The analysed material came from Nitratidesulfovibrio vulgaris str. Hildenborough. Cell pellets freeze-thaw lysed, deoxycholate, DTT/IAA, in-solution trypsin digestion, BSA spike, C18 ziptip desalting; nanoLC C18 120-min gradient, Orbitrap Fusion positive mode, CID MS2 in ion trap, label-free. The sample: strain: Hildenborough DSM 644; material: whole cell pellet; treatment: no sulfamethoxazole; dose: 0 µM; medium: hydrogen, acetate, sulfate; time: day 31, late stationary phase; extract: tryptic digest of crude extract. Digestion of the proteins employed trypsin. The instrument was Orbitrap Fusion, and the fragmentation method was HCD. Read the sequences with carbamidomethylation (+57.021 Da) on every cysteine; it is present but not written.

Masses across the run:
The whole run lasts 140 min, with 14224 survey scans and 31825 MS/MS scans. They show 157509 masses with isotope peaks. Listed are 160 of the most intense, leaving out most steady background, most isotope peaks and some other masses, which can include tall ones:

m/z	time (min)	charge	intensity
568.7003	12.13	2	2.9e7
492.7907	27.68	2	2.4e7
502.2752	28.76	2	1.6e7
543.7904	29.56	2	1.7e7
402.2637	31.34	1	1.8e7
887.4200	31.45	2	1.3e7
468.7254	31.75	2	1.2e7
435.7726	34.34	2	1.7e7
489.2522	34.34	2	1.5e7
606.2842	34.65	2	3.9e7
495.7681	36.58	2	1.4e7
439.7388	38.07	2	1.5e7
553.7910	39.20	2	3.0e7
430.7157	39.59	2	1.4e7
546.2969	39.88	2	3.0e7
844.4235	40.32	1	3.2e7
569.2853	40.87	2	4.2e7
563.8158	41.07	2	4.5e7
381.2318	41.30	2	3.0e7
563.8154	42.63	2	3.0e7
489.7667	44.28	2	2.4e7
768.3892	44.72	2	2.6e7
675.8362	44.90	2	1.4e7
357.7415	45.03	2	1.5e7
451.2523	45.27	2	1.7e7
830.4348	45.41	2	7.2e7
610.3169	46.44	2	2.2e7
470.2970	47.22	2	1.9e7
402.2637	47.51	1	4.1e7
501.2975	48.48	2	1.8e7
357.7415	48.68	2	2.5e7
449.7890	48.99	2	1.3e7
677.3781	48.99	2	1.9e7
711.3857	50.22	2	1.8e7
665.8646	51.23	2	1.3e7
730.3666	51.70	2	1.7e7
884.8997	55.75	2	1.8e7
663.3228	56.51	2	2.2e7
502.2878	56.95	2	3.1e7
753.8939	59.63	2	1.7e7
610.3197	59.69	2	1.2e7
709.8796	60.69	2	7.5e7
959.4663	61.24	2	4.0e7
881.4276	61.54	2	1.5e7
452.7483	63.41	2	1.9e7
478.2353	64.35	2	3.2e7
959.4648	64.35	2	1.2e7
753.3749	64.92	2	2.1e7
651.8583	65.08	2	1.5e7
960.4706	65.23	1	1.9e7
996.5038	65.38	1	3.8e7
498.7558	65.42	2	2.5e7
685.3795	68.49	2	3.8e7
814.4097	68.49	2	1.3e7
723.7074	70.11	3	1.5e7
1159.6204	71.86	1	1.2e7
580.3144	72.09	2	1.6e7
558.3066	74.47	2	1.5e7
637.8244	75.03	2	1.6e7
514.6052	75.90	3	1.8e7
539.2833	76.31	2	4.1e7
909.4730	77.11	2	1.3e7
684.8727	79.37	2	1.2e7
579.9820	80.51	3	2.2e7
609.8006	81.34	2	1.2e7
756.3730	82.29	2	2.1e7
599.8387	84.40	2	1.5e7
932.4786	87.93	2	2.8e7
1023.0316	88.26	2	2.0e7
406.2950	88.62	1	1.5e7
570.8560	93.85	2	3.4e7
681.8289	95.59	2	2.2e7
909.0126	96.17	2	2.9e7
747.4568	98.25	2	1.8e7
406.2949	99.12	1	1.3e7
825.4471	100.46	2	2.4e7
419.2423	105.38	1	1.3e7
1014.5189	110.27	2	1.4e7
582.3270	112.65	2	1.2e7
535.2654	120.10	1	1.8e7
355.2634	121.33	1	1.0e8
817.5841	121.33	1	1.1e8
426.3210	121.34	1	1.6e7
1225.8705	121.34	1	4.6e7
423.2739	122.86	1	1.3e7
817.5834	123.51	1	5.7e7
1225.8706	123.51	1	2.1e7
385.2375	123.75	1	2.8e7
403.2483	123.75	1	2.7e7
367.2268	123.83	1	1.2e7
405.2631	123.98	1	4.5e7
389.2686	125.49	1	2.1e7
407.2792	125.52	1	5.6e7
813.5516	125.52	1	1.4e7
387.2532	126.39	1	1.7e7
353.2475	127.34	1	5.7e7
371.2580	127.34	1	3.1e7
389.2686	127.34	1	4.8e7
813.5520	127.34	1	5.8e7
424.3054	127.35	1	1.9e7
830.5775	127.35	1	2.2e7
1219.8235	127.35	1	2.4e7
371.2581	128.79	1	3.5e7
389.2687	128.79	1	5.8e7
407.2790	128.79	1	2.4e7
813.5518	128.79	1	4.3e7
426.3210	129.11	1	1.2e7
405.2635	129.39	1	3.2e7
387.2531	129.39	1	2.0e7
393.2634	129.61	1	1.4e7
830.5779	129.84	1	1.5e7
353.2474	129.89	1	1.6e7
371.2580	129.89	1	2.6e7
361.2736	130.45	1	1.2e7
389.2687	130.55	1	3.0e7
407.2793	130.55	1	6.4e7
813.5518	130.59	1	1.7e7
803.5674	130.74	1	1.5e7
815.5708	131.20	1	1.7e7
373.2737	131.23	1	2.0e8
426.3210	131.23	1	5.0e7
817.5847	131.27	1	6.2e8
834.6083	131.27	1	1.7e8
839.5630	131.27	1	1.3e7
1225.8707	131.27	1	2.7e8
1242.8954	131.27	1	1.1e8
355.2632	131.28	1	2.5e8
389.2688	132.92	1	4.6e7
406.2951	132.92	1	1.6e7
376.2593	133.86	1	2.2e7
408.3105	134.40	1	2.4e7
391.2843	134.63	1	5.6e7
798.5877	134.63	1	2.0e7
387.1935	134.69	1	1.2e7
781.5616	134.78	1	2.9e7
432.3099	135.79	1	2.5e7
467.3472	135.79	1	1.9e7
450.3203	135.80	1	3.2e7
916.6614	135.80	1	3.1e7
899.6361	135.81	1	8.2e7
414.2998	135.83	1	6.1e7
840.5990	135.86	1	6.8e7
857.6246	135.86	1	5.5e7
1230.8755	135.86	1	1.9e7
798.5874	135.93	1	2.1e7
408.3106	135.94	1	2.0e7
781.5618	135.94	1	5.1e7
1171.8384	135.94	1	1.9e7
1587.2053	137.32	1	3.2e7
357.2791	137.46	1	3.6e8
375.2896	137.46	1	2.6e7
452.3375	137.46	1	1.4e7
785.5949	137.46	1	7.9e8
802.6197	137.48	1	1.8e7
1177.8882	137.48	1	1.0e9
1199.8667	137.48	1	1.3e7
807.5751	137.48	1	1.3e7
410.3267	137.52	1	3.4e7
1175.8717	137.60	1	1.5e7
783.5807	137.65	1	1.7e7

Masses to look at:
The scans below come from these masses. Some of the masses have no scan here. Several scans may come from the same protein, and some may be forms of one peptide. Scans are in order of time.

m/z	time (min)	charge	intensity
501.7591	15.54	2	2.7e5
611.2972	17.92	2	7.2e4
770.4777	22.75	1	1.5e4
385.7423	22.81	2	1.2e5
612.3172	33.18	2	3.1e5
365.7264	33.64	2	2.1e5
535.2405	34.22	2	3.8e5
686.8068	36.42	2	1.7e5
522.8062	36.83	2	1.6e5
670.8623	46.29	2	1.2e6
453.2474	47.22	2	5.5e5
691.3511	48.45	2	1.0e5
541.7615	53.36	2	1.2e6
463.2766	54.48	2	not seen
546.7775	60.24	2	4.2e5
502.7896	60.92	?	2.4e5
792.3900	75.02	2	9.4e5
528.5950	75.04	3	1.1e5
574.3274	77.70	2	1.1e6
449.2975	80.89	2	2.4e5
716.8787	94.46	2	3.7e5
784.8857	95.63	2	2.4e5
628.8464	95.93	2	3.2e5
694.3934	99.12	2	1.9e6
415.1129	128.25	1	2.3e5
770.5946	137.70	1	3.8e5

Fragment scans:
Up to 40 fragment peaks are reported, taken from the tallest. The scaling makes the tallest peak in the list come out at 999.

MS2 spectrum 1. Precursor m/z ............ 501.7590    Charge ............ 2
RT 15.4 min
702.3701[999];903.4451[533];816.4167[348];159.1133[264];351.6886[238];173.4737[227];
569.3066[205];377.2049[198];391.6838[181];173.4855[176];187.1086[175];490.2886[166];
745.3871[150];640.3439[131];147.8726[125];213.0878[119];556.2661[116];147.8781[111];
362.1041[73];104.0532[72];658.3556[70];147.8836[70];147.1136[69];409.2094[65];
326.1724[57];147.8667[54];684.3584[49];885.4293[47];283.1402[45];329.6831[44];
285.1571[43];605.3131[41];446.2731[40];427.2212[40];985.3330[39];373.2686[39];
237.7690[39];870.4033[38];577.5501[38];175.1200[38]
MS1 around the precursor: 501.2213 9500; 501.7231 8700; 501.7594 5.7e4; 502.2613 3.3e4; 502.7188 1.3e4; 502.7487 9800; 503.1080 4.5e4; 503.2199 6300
Candidate: VSNPDLTEK
ID confidence: 99%
Source protein: Uncharacterized protein (DVU_1986, Q72AK6)
Matched peaks:
y(1): 147.11
a(2): 159.11
b(2): 187.11
int. PD: 213.09
b(3)-H2O: 283.14
int. PDL: 326.17
y(6)(2+): 351.69
y(3): 377.20
int. PDLT: 427.22
y(4): 490.29
int. PDLTE: 556.27
y(5): 605.31
y(6)-H2O: 684.36
y(6): 702.37
y(7): 816.42
y(8)-H2O: 885.43
y(8): 903.45

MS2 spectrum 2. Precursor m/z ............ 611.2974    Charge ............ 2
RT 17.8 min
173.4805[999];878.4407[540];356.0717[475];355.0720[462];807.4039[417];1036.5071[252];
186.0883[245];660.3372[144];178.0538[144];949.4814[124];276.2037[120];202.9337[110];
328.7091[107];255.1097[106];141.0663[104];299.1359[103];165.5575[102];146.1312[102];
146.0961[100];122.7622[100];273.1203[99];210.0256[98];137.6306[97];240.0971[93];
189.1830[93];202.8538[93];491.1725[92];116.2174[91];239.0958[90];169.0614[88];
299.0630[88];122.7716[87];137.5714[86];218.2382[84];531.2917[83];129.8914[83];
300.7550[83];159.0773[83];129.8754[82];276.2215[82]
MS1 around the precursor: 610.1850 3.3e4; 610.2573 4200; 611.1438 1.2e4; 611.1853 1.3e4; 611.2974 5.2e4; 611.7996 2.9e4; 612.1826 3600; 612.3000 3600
Candidate: ANSAAFEQQQK
ID confidence: 99%
Source protein: Uncharacterized protein (DVU_1986, Q72AK6)
Matched peaks:
b(2)-NH3: 169.06
b(2): 186.09
b(3)-H2O: 255.11
b(3): 273.12
y(4): 531.29
y(5): 660.34
y(6): 807.40
y(7): 878.44
y(8): 949.48
y(9): 1036.51

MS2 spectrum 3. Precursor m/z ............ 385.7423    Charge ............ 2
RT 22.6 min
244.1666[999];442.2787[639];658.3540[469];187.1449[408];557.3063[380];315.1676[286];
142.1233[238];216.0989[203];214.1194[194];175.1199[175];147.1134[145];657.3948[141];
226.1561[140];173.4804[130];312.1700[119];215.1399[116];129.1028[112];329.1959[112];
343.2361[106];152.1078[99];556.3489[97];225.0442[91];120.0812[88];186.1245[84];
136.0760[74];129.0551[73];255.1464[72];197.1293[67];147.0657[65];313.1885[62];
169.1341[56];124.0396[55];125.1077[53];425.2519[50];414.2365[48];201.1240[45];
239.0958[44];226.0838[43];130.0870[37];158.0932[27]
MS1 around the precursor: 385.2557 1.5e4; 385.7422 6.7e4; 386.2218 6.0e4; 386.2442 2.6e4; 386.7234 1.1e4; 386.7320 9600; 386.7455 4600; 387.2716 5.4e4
Candidate: LTNVVPK
ID confidence: 99%
Source protein: 5-enolpyruvylshikimate-3-phosphate synthase-like protein (Dvul_2138, A0A0H3A940)
Matched peaks:
y(1)-H2O: 129.10
y(1)-NH3: 130.09
y(1): 147.11
a(2): 187.14
b(2)-H2O: 197.13
b(2): 215.14
y(2)-H2O: 226.16
y(2): 244.17
int. NVV: 313.19
int. TNV: 315.17
y(3): 343.24
int. TNVV: 414.24
y(5): 556.35
y(6): 657.39
Probable second peptide in the scan: ITDIGPR (2+), giving y(1) 175.12, y(3) 329.20, y(4) 442.28, y(5) 557.31, y(6) 658.35

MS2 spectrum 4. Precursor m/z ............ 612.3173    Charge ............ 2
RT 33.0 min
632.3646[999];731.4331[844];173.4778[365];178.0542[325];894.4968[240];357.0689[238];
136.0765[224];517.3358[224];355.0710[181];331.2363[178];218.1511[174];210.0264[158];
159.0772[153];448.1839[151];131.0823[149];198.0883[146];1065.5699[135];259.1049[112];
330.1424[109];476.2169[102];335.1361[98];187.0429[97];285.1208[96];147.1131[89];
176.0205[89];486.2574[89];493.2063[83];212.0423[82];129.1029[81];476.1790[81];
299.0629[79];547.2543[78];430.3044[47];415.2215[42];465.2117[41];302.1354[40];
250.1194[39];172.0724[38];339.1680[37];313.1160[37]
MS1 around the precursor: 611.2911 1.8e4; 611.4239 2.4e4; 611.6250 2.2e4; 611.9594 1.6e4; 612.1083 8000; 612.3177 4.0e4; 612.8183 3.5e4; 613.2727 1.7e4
Candidate: ASGNYVN[+0.9840]SVLAK
ID confidence: 99%
Source protein: Branched-chain-amino-acid aminotransferase (ilvE, Q725L6)
Matched peaks:
y(1)-H2O: 129.10
a(2): 131.08
imm(Y): 136.08
y(1): 147.11
b(2): 159.08
int. GN: 172.07
b(3)-H2O: 198.09
y(2): 218.15
int. SGN: 259.10
int. VN[+0.9840]S: 302.14
b(4)-NH3: 313.12
b(4): 330.14
y(3): 331.24
int. GNY: 335.14
int. N[+0.9840]SVL: 415.22
y(4): 430.30
a(5): 465.21
b(5)-NH3: 476.18
b(5): 493.21
y(5): 517.34
y(6): 632.36
y(7): 731.43
y(8): 894.50
y(10): 1065.57

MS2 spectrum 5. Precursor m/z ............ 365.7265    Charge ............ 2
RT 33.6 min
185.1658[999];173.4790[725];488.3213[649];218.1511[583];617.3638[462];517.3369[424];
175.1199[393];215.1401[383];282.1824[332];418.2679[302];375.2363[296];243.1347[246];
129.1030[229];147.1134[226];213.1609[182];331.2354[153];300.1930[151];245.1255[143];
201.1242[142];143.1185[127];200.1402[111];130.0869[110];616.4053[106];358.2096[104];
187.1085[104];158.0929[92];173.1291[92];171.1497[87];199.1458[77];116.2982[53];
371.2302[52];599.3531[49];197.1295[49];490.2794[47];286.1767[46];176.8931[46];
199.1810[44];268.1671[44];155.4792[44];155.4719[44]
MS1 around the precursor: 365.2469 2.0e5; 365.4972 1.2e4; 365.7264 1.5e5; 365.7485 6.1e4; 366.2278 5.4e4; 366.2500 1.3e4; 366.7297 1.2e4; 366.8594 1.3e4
Candidate: ITGGAALK
ID confidence: 55%
Source protein: 5-enolpyruvylshikimate-3-phosphate synthase-like protein (Dvul_2138, A0A0H3A940), if the peptide is right
Matched peaks:
y(1)-H2O: 129.10
y(1)-NH3: 130.09
y(1): 147.11
b(2)-H2O: 197.13
b(2): 215.14
y(3): 331.24
y(7)-H2O: 599.35
y(7): 617.36

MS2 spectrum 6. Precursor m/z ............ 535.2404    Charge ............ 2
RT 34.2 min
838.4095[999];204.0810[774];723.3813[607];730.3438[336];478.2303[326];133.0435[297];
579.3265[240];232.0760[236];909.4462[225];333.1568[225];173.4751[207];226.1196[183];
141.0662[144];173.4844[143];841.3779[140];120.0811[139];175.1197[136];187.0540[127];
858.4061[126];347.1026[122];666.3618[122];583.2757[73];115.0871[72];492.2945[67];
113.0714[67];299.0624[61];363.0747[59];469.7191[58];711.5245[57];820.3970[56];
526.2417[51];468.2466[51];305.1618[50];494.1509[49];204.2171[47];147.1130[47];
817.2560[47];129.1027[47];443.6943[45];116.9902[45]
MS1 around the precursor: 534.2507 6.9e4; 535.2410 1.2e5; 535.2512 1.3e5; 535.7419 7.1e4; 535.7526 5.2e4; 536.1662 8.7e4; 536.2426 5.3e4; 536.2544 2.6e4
Candidate: CADGSSAVFR
ID confidence: 99%
Source protein: Branched-chain-amino-acid aminotransferase (ilvE, Q725L6)
Matched peaks:
imm(F): 120.08
a(1): 133.04
y(1): 175.12
a(2): 204.08
b(2): 232.08
y(2)-NH3: 305.16
b(3): 347.10
y(4): 492.29
p-H2O(2+): 526.24
y(5): 579.33
y(6): 666.36
y(7): 723.38
y(8)-H2O: 820.40
y(8): 838.41
y(9): 909.45

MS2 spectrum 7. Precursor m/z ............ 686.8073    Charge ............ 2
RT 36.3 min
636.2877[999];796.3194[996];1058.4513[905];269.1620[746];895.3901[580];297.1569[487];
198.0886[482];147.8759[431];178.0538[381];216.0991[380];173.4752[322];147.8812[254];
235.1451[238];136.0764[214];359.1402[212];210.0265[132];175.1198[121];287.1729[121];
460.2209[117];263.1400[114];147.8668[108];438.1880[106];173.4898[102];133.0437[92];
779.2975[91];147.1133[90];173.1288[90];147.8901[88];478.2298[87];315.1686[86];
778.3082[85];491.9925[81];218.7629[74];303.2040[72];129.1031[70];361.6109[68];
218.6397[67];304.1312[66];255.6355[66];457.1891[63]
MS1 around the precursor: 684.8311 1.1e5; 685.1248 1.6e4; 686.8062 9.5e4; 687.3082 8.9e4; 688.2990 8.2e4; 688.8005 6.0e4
Candidate: GGTVYVCPTCMK
ID confidence: 99%
Source protein: Uncharacterized protein (DVU_1986, Q72AK6)
Matched peaks:
y(1)-H2O: 129.10
imm(C(cam)): 133.04
imm(Y): 136.08
y(1): 147.11
b(3)-H2O: 198.09
b(3): 216.10
int. VY-CO: 235.15
int. VY: 263.14
a(4): 287.17
b(4)-H2O: 297.16
b(4): 315.17
int. CPT: 359.14
y(3): 438.19
b(5)-H2O: 460.22
b(5): 478.23
y(5): 636.29
y(6)-H2O: 778.31
y(6)-NH3: 779.30
y(6): 796.32
y(7): 895.39
y(8): 1058.45

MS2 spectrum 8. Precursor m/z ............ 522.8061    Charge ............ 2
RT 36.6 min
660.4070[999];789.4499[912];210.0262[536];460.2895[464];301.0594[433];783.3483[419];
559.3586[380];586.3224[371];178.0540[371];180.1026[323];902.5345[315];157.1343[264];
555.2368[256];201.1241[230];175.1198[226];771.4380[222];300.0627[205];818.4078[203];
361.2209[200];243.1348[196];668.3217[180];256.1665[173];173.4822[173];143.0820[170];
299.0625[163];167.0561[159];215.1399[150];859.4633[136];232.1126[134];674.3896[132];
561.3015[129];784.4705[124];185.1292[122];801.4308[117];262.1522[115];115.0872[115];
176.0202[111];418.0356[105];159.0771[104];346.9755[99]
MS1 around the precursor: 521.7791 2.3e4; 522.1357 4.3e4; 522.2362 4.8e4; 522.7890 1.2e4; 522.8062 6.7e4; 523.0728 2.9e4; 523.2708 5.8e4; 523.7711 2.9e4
Candidate: AALETVVVSR
ID confidence: 99%
Source protein: histidine kinase (DVUA0087, Q72WK2)
Matched peaks:
a(2): 115.09
b(2): 143.08
int. AL-CO: 157.13
y(1): 175.12
int. AL: 185.13
int. TV: 201.12
int. LE-CO: 215.14
int. LE: 243.13
b(3): 256.17
y(2): 262.15
y(3): 361.22
y(4): 460.29
y(5): 559.36
y(6): 660.41
y(7)-H2O: 771.44
y(7): 789.45
y(8): 902.53

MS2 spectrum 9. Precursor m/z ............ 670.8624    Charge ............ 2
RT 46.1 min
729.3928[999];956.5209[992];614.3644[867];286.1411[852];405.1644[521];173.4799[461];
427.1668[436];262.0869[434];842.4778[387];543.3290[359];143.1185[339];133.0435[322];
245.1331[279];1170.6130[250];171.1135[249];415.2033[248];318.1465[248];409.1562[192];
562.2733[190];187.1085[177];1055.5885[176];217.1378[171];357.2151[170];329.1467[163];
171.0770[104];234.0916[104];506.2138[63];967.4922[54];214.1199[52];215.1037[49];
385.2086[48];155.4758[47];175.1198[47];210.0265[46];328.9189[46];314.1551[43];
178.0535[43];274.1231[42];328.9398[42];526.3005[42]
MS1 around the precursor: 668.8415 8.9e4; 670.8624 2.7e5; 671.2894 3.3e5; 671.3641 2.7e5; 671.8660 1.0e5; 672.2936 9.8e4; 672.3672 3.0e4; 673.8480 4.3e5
Candidate: AVDVNIDAPASIR
ID confidence: 99%
Source protein: 5-enolpyruvylshikimate-3-phosphate synthase-like protein (Dvul_2138, A0A0H3A940)
Matched peaks:
a(2): 143.12
b(2): 171.11
y(1): 175.12
int. VD-CO: 187.11
int. VN: 214.12
int. VD: 215.10
b(3): 286.14
int. DVN: 329.15
a(4): 357.22
b(4): 385.21
y(5)-NH3: 526.30
y(5): 543.33
y(6): 614.36
y(7): 729.39
y(8): 842.48
y(9): 956.52
y(10): 1055.59
y(11): 1170.61

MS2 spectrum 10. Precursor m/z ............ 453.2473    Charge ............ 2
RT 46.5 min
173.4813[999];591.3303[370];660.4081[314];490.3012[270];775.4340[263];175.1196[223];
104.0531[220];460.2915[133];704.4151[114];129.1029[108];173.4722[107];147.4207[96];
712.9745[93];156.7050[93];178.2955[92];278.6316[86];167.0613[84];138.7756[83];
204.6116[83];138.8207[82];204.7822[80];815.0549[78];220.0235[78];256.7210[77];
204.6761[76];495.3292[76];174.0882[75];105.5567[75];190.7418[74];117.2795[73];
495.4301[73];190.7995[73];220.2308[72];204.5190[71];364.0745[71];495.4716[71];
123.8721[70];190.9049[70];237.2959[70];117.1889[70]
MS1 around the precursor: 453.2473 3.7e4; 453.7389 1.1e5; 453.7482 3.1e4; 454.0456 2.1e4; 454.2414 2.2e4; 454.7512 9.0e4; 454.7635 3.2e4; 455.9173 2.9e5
Candidate: NSLMTLAR
ID confidence: 98%
Source protein: Branched-chain-amino-acid aminotransferase (ilvE, Q725L6)
Matched peaks:
imm(M): 104.05
a(2): 174.09
y(1): 175.12
y(4): 460.29
y(5): 591.33
y(6): 704.42

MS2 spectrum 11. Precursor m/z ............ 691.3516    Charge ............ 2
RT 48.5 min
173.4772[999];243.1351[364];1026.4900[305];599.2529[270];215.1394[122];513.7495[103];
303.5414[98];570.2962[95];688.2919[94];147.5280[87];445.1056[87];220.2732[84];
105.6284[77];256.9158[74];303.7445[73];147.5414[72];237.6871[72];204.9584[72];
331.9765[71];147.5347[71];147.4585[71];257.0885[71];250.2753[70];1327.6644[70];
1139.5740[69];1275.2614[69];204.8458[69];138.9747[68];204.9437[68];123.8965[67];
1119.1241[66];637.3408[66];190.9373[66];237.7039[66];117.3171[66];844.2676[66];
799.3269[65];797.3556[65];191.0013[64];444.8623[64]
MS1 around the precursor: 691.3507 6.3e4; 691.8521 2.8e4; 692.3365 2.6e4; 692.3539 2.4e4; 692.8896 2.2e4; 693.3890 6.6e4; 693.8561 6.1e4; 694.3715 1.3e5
Candidate: IELPLQGSTEAHS
ID confidence: 90%
Source protein: histidine kinase (DVUA0087, Q72WK2)
Matched peaks:
a(2): 215.14
b(2): 243.14
y(10)(2+): 513.75
y(11)(2+): 570.30
y(7): 688.29
y(8)-NH3: 799.33
y(10): 1026.49

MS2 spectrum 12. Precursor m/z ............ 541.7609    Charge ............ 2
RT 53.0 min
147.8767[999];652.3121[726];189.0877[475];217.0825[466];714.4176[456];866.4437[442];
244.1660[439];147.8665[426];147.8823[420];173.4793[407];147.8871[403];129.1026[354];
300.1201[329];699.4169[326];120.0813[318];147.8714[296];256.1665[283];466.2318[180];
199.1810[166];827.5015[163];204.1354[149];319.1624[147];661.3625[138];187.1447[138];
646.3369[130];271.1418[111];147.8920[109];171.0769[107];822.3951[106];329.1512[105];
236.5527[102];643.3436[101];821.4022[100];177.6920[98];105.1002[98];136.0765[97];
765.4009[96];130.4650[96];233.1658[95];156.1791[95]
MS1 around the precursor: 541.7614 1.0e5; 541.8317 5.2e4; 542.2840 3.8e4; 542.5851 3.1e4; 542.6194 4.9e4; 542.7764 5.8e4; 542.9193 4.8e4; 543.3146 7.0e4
Candidate: SETIWFDGK
ID confidence: 99%
Source protein: Branched-chain-amino-acid aminotransferase (ilvE, Q725L6)
Matched peaks:
imm(F): 120.08
y(1)-H2O: 129.10
a(2): 189.09
y(2): 204.14
b(2): 217.08
b(3)-H2O: 300.12
y(3): 319.16
y(4): 466.23
y(5): 652.31
y(6): 765.40
y(7): 866.44

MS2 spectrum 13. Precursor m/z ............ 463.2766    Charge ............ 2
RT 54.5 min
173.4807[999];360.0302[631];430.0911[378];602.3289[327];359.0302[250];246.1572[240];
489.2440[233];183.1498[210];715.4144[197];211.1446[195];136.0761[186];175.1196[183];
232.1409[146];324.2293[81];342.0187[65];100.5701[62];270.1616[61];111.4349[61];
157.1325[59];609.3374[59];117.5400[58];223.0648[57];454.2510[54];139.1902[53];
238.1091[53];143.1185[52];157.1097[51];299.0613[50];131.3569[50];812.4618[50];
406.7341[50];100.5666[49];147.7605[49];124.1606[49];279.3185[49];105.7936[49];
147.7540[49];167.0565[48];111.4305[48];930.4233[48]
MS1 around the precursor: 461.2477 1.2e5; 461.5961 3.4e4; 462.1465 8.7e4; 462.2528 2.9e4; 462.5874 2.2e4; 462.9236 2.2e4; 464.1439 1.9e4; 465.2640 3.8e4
Candidate: LPLLAADGR
ID confidence: 99%
Source protein: histidine kinase (DVUA0087, Q72WK2)
Matched peaks:
y(1)-H2O: 157.11
y(1): 175.12
a(2): 183.15
b(2): 211.14
y(2): 232.14
b(3): 324.23
y(8)(2+): 406.73
y(5): 489.24
y(6): 602.33
y(7): 715.41
y(8): 812.46

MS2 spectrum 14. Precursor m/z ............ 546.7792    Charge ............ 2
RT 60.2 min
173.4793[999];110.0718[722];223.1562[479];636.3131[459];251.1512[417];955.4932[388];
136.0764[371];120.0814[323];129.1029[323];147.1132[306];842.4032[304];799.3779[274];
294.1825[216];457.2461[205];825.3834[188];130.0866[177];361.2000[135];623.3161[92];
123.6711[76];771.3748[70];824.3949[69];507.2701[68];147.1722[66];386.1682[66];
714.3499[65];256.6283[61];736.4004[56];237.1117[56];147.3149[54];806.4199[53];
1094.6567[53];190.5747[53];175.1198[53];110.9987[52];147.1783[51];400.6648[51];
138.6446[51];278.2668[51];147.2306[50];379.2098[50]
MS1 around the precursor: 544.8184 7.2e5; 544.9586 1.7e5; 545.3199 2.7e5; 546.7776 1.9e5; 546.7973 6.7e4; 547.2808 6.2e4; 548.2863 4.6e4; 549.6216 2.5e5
Candidate: HLQQEYFK
ID confidence: 99%
Source protein: Branched-chain-amino-acid aminotransferase (ilvE, Q725L6)
Matched peaks:
imm(H): 110.07
imm(F): 120.08
y(1)-H2O: 129.10
y(1)-NH3: 130.09
imm(Y): 136.08
y(1): 147.11
a(2): 223.16
b(2): 251.15
y(2): 294.18
b(3)-H2O: 361.20
b(3): 379.21
int. QQE: 386.17
y(3): 457.25
b(4): 507.27
b(5): 636.31
y(5): 714.35
b(6): 799.38
y(6)-H2O: 824.39
y(6)-NH3: 825.38
y(6): 842.40
y(7): 955.49

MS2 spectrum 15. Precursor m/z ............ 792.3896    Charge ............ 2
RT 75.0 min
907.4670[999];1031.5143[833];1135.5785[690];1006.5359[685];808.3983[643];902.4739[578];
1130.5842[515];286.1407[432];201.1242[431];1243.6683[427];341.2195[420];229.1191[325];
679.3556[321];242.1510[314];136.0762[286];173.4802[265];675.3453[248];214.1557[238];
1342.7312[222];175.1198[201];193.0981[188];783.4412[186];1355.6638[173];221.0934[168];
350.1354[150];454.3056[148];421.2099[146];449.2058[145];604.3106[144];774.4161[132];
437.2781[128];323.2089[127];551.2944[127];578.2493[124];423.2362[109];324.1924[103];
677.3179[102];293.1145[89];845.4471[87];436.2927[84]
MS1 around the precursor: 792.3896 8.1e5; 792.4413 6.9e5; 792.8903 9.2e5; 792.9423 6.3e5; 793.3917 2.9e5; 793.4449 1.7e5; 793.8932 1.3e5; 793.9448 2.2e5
Candidate: DLGYEVVEQQFTR
ID confidence: 99%
Source protein: Branched-chain-amino-acid aminotransferase (ilvE, Q725L6)
Matched peaks:
imm(Y): 136.08
y(1): 175.12
int. GY-CO: 193.10
a(2): 201.12
int. GY: 221.09
b(2): 229.12
b(3): 286.14
int. YE: 293.11
int. GYE: 350.14
a(4): 421.21
y(3): 423.24
b(4): 449.21
y(4): 551.29
b(5): 578.25
b(6): 677.32
y(5): 679.36
y(6): 808.40
y(7): 907.47
y(8): 1006.54
y(9): 1135.58
y(11): 1355.66
Probable second peptide in the scan: QLVLVEGAVASVQDR (2+), giving b(2) 242.15, b(3) 341.22, b(4) 454.31, y(5) 604.31, y(6) 675.35, y(7) 774.42, y(8) 845.45, y(9) 902.47, y(10) 1031.51, y(11) 1130.58, y(12) 1243.67, y(13) 1342.73

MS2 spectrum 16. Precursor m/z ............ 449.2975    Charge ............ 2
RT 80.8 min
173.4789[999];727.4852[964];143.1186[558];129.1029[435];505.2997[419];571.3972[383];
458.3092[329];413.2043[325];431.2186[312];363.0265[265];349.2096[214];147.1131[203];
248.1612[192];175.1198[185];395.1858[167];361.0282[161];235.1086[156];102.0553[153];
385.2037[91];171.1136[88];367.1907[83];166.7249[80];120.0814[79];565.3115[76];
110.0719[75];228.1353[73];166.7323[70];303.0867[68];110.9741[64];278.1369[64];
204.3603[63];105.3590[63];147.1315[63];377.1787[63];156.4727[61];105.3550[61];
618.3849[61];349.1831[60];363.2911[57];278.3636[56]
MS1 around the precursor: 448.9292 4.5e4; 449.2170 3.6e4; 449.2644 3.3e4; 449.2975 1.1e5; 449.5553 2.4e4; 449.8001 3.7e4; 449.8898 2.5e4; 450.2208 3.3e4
Candidate: AVGVLGLIR
ID confidence: 85%
Source protein: histidine kinase (DVUA0087, Q72WK2)
Matched peaks:
a(2): 143.12
b(2): 171.11
y(1): 175.12
b(3): 228.14
y(4): 458.31
y(5): 571.40
y(7): 727.49

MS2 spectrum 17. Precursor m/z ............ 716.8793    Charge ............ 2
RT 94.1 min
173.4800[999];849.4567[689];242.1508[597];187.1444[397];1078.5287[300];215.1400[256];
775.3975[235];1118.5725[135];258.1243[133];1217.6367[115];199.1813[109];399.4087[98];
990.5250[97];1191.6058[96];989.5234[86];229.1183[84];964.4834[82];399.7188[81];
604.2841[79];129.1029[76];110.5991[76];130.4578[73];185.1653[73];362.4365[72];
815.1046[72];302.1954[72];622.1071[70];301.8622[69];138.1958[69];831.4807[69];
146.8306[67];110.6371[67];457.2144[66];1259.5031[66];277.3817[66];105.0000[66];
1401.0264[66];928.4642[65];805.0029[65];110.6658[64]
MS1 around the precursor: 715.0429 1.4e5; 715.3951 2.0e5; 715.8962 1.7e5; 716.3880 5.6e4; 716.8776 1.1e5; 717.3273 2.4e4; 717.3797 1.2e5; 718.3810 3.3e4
Candidate: GALINDPMIDFVK
ID confidence: 90%
Source protein: 5-enolpyruvylshikimate-3-phosphate synthase-like protein (Dvul_2138, A0A0H3A940)
Matched peaks:
y(1)-H2O: 129.10
b(3): 242.15
int. DPMI: 457.21
int. PMIDF: 604.28
y(7): 849.46
y(8): 964.48
y(9): 1078.53
y(10): 1191.61

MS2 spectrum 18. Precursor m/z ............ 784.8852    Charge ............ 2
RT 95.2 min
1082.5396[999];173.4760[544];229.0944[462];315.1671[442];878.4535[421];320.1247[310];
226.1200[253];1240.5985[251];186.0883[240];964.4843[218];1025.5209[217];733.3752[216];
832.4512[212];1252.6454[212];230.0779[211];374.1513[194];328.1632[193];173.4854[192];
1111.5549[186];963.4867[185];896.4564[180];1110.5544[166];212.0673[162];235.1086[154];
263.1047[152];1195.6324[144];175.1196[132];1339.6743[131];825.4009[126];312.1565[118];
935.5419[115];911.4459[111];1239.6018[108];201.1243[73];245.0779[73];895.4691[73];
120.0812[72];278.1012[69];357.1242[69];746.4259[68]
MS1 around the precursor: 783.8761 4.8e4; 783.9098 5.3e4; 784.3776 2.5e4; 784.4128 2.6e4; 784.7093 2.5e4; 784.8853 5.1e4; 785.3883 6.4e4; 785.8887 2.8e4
Candidate: ANMGIGFGYNQLQR
ID confidence: 99%
Source protein: Uncharacterized protein (DVU_1986, Q72AK6)
Matched peaks:
imm(F): 120.08
y(1): 175.12
b(2): 186.09
b(4)-NH3: 357.12
b(4): 374.15
y(7): 878.45
y(8): 1025.52
y(9): 1082.54
y(10): 1195.63
y(11): 1252.65
Probable second peptide in the scan: NNVEFMVADEASLK (2+), giving b(2) 229.09, b(3) 328.16, y(7) 733.38, y(9) 963.49, y(10) 1110.55, y(11) 1239.60

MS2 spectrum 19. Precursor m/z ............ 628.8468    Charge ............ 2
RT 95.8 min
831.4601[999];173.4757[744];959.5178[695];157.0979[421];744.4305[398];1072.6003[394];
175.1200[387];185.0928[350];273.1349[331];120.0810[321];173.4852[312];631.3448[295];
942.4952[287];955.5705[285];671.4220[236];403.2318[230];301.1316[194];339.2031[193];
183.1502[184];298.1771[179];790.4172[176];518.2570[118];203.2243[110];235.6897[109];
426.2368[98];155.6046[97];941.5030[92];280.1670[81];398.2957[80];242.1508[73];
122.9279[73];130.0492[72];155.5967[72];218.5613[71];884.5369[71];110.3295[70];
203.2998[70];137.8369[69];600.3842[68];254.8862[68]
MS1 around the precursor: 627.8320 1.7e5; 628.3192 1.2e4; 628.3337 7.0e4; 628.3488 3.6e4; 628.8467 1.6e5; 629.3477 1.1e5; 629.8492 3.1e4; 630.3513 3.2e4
Candidate: SPLQSLLDIDR
ID confidence: 99%
Source protein: 5-enolpyruvylshikimate-3-phosphate synthase-like protein (Dvul_2138, A0A0H3A940)
Matched peaks:
a(2): 157.10
y(1): 175.12
b(2): 185.09
int. LQ: 242.15
b(3)-H2O: 280.17
b(3): 298.18
int. PLQ: 339.20
y(3): 403.23
b(4): 426.24
y(4): 518.26
y(5): 631.34
y(6): 744.43
y(7): 831.46
y(8)-H2O: 941.50
y(8)-NH3: 942.50
y(8): 959.52
y(9): 1072.60

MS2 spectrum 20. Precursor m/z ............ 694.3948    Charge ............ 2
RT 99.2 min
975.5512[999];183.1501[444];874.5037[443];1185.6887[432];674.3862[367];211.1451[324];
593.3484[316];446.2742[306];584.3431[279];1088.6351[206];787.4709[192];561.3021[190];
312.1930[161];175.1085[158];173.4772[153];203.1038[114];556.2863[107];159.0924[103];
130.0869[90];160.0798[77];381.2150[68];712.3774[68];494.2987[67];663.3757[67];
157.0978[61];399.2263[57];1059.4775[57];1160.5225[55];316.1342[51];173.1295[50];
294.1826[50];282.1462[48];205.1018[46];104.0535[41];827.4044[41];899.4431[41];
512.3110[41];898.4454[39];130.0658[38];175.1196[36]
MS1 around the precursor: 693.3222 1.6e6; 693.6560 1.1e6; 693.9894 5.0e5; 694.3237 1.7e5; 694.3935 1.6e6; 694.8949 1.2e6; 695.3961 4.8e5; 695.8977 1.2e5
Candidate: TTPLTSILDGITR
ID confidence: 99%
Source protein: Branched-chain-amino-acid aminotransferase (ilvE, Q725L6)
Matched peaks:
a(2): 175.11
y(1): 175.12
int. PL-CO: 183.15
b(2): 203.10
int. PL: 211.15
b(3)-H2O: 282.15
int. TPL-H2O: 294.18
int. TPL: 312.19
int. PLTS: 399.23
y(4): 446.27
int. PLTSI: 512.31
y(5): 561.30
y(11)-H2O(2+): 584.34
y(11)(2+): 593.35
y(6): 674.39
y(7): 787.47
y(8): 874.50
y(9): 975.55
y(10): 1088.64
y(11): 1185.69
Probable second peptide in the scan: MTTVEGLWTCADGVGASGHK (3+), giving y(6) 556.29, y(8) 712.38, y(9) 827.40, y(10) 898.45

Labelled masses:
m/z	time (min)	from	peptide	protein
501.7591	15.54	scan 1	VSNPDLTEK	Uncharacterized protein (Q72AK6)
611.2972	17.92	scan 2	ANSAAFEQQQK	Uncharacterized protein (Q72AK6)
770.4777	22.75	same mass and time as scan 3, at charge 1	LTNVVPK	5-enolpyruvylshikimate-3-phosphate synthase-like protein (A0A0H3A940)
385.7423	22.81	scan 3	LTNVVPK	5-enolpyruvylshikimate-3-phosphate synthase-like protein (A0A0H3A940)
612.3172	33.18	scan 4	ASGNYVN[+0.9840]SVLAK	ilvE
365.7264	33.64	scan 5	ITGGAALK (uncertain)	5-enolpyruvylshikimate-3-phosphate synthase-like protein (A0A0H3A940), if the peptide is right
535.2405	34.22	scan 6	CADGSSAVFR	ilvE
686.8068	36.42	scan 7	GGTVYVCPTCMK	Uncharacterized protein (Q72AK6)
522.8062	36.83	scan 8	AALETVVVSR	histidine kinase (Q72WK2)
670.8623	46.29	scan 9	AVDVNIDAPASIR	5-enolpyruvylshikimate-3-phosphate synthase-like protein (A0A0H3A940)
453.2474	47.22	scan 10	NSLMTLAR	ilvE
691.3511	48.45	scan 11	IELPLQGSTEAHS	histidine kinase (Q72WK2)
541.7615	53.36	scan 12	SETIWFDGK	ilvE
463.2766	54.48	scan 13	LPLLAADGR	histidine kinase (Q72WK2)
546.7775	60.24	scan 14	HLQQEYFK	ilvE
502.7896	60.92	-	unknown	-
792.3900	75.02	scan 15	DLGYEVVEQQFTR	ilvE
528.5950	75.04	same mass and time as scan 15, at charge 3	DLGYEVVEQQFTR	ilvE
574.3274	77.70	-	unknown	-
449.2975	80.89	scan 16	AVGVLGLIR	histidine kinase (Q72WK2)
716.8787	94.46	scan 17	GALINDPMIDFVK	5-enolpyruvylshikimate-3-phosphate synthase-like protein (A0A0H3A940)
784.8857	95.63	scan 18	ANMGIGFGYNQLQR	Uncharacterized protein (Q72AK6)
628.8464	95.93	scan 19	SPLQSLLDIDR	5-enolpyruvylshikimate-3-phosphate synthase-like protein (A0A0H3A940)
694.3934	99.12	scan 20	TTPLTSILDGITR	ilvE
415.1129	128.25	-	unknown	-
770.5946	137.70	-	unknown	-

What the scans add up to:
- Scans 1, 2, 7 and 18: 4 peptides of Uncharacterized protein (DVU_1986, Q72AK6). These scans cover residues 46-59, 78-88, 97-108 and 123-131 of its 143 residues.
- Scans 3, 9, 17 and 19: 4 peptides of 5-enolpyruvylshikimate-3-phosphate synthase-like protein (Dvul_2138, A0A0H3A940). These scans cover residues 77-87, 168-180, 200-212 and 294-300 of its 600 residues. Scan 5 may belong here too.
- Scans 4, 6, 10, 12, 14, 15 and 20: 7 peptides of Branched-chain-amino-acid aminotransferase (ilvE, Q725L6). These scans cover residues 7-15, 46-55, 162-173, 211-244 and 284-291 of its 309 residues.
- Scans 8, 11, 13 and 16: 4 peptides of histidine kinase (DVUA0087, Q72WK2). These scans cover residues 89-98, 616-633 and 1025-1037 of its 1037 residues.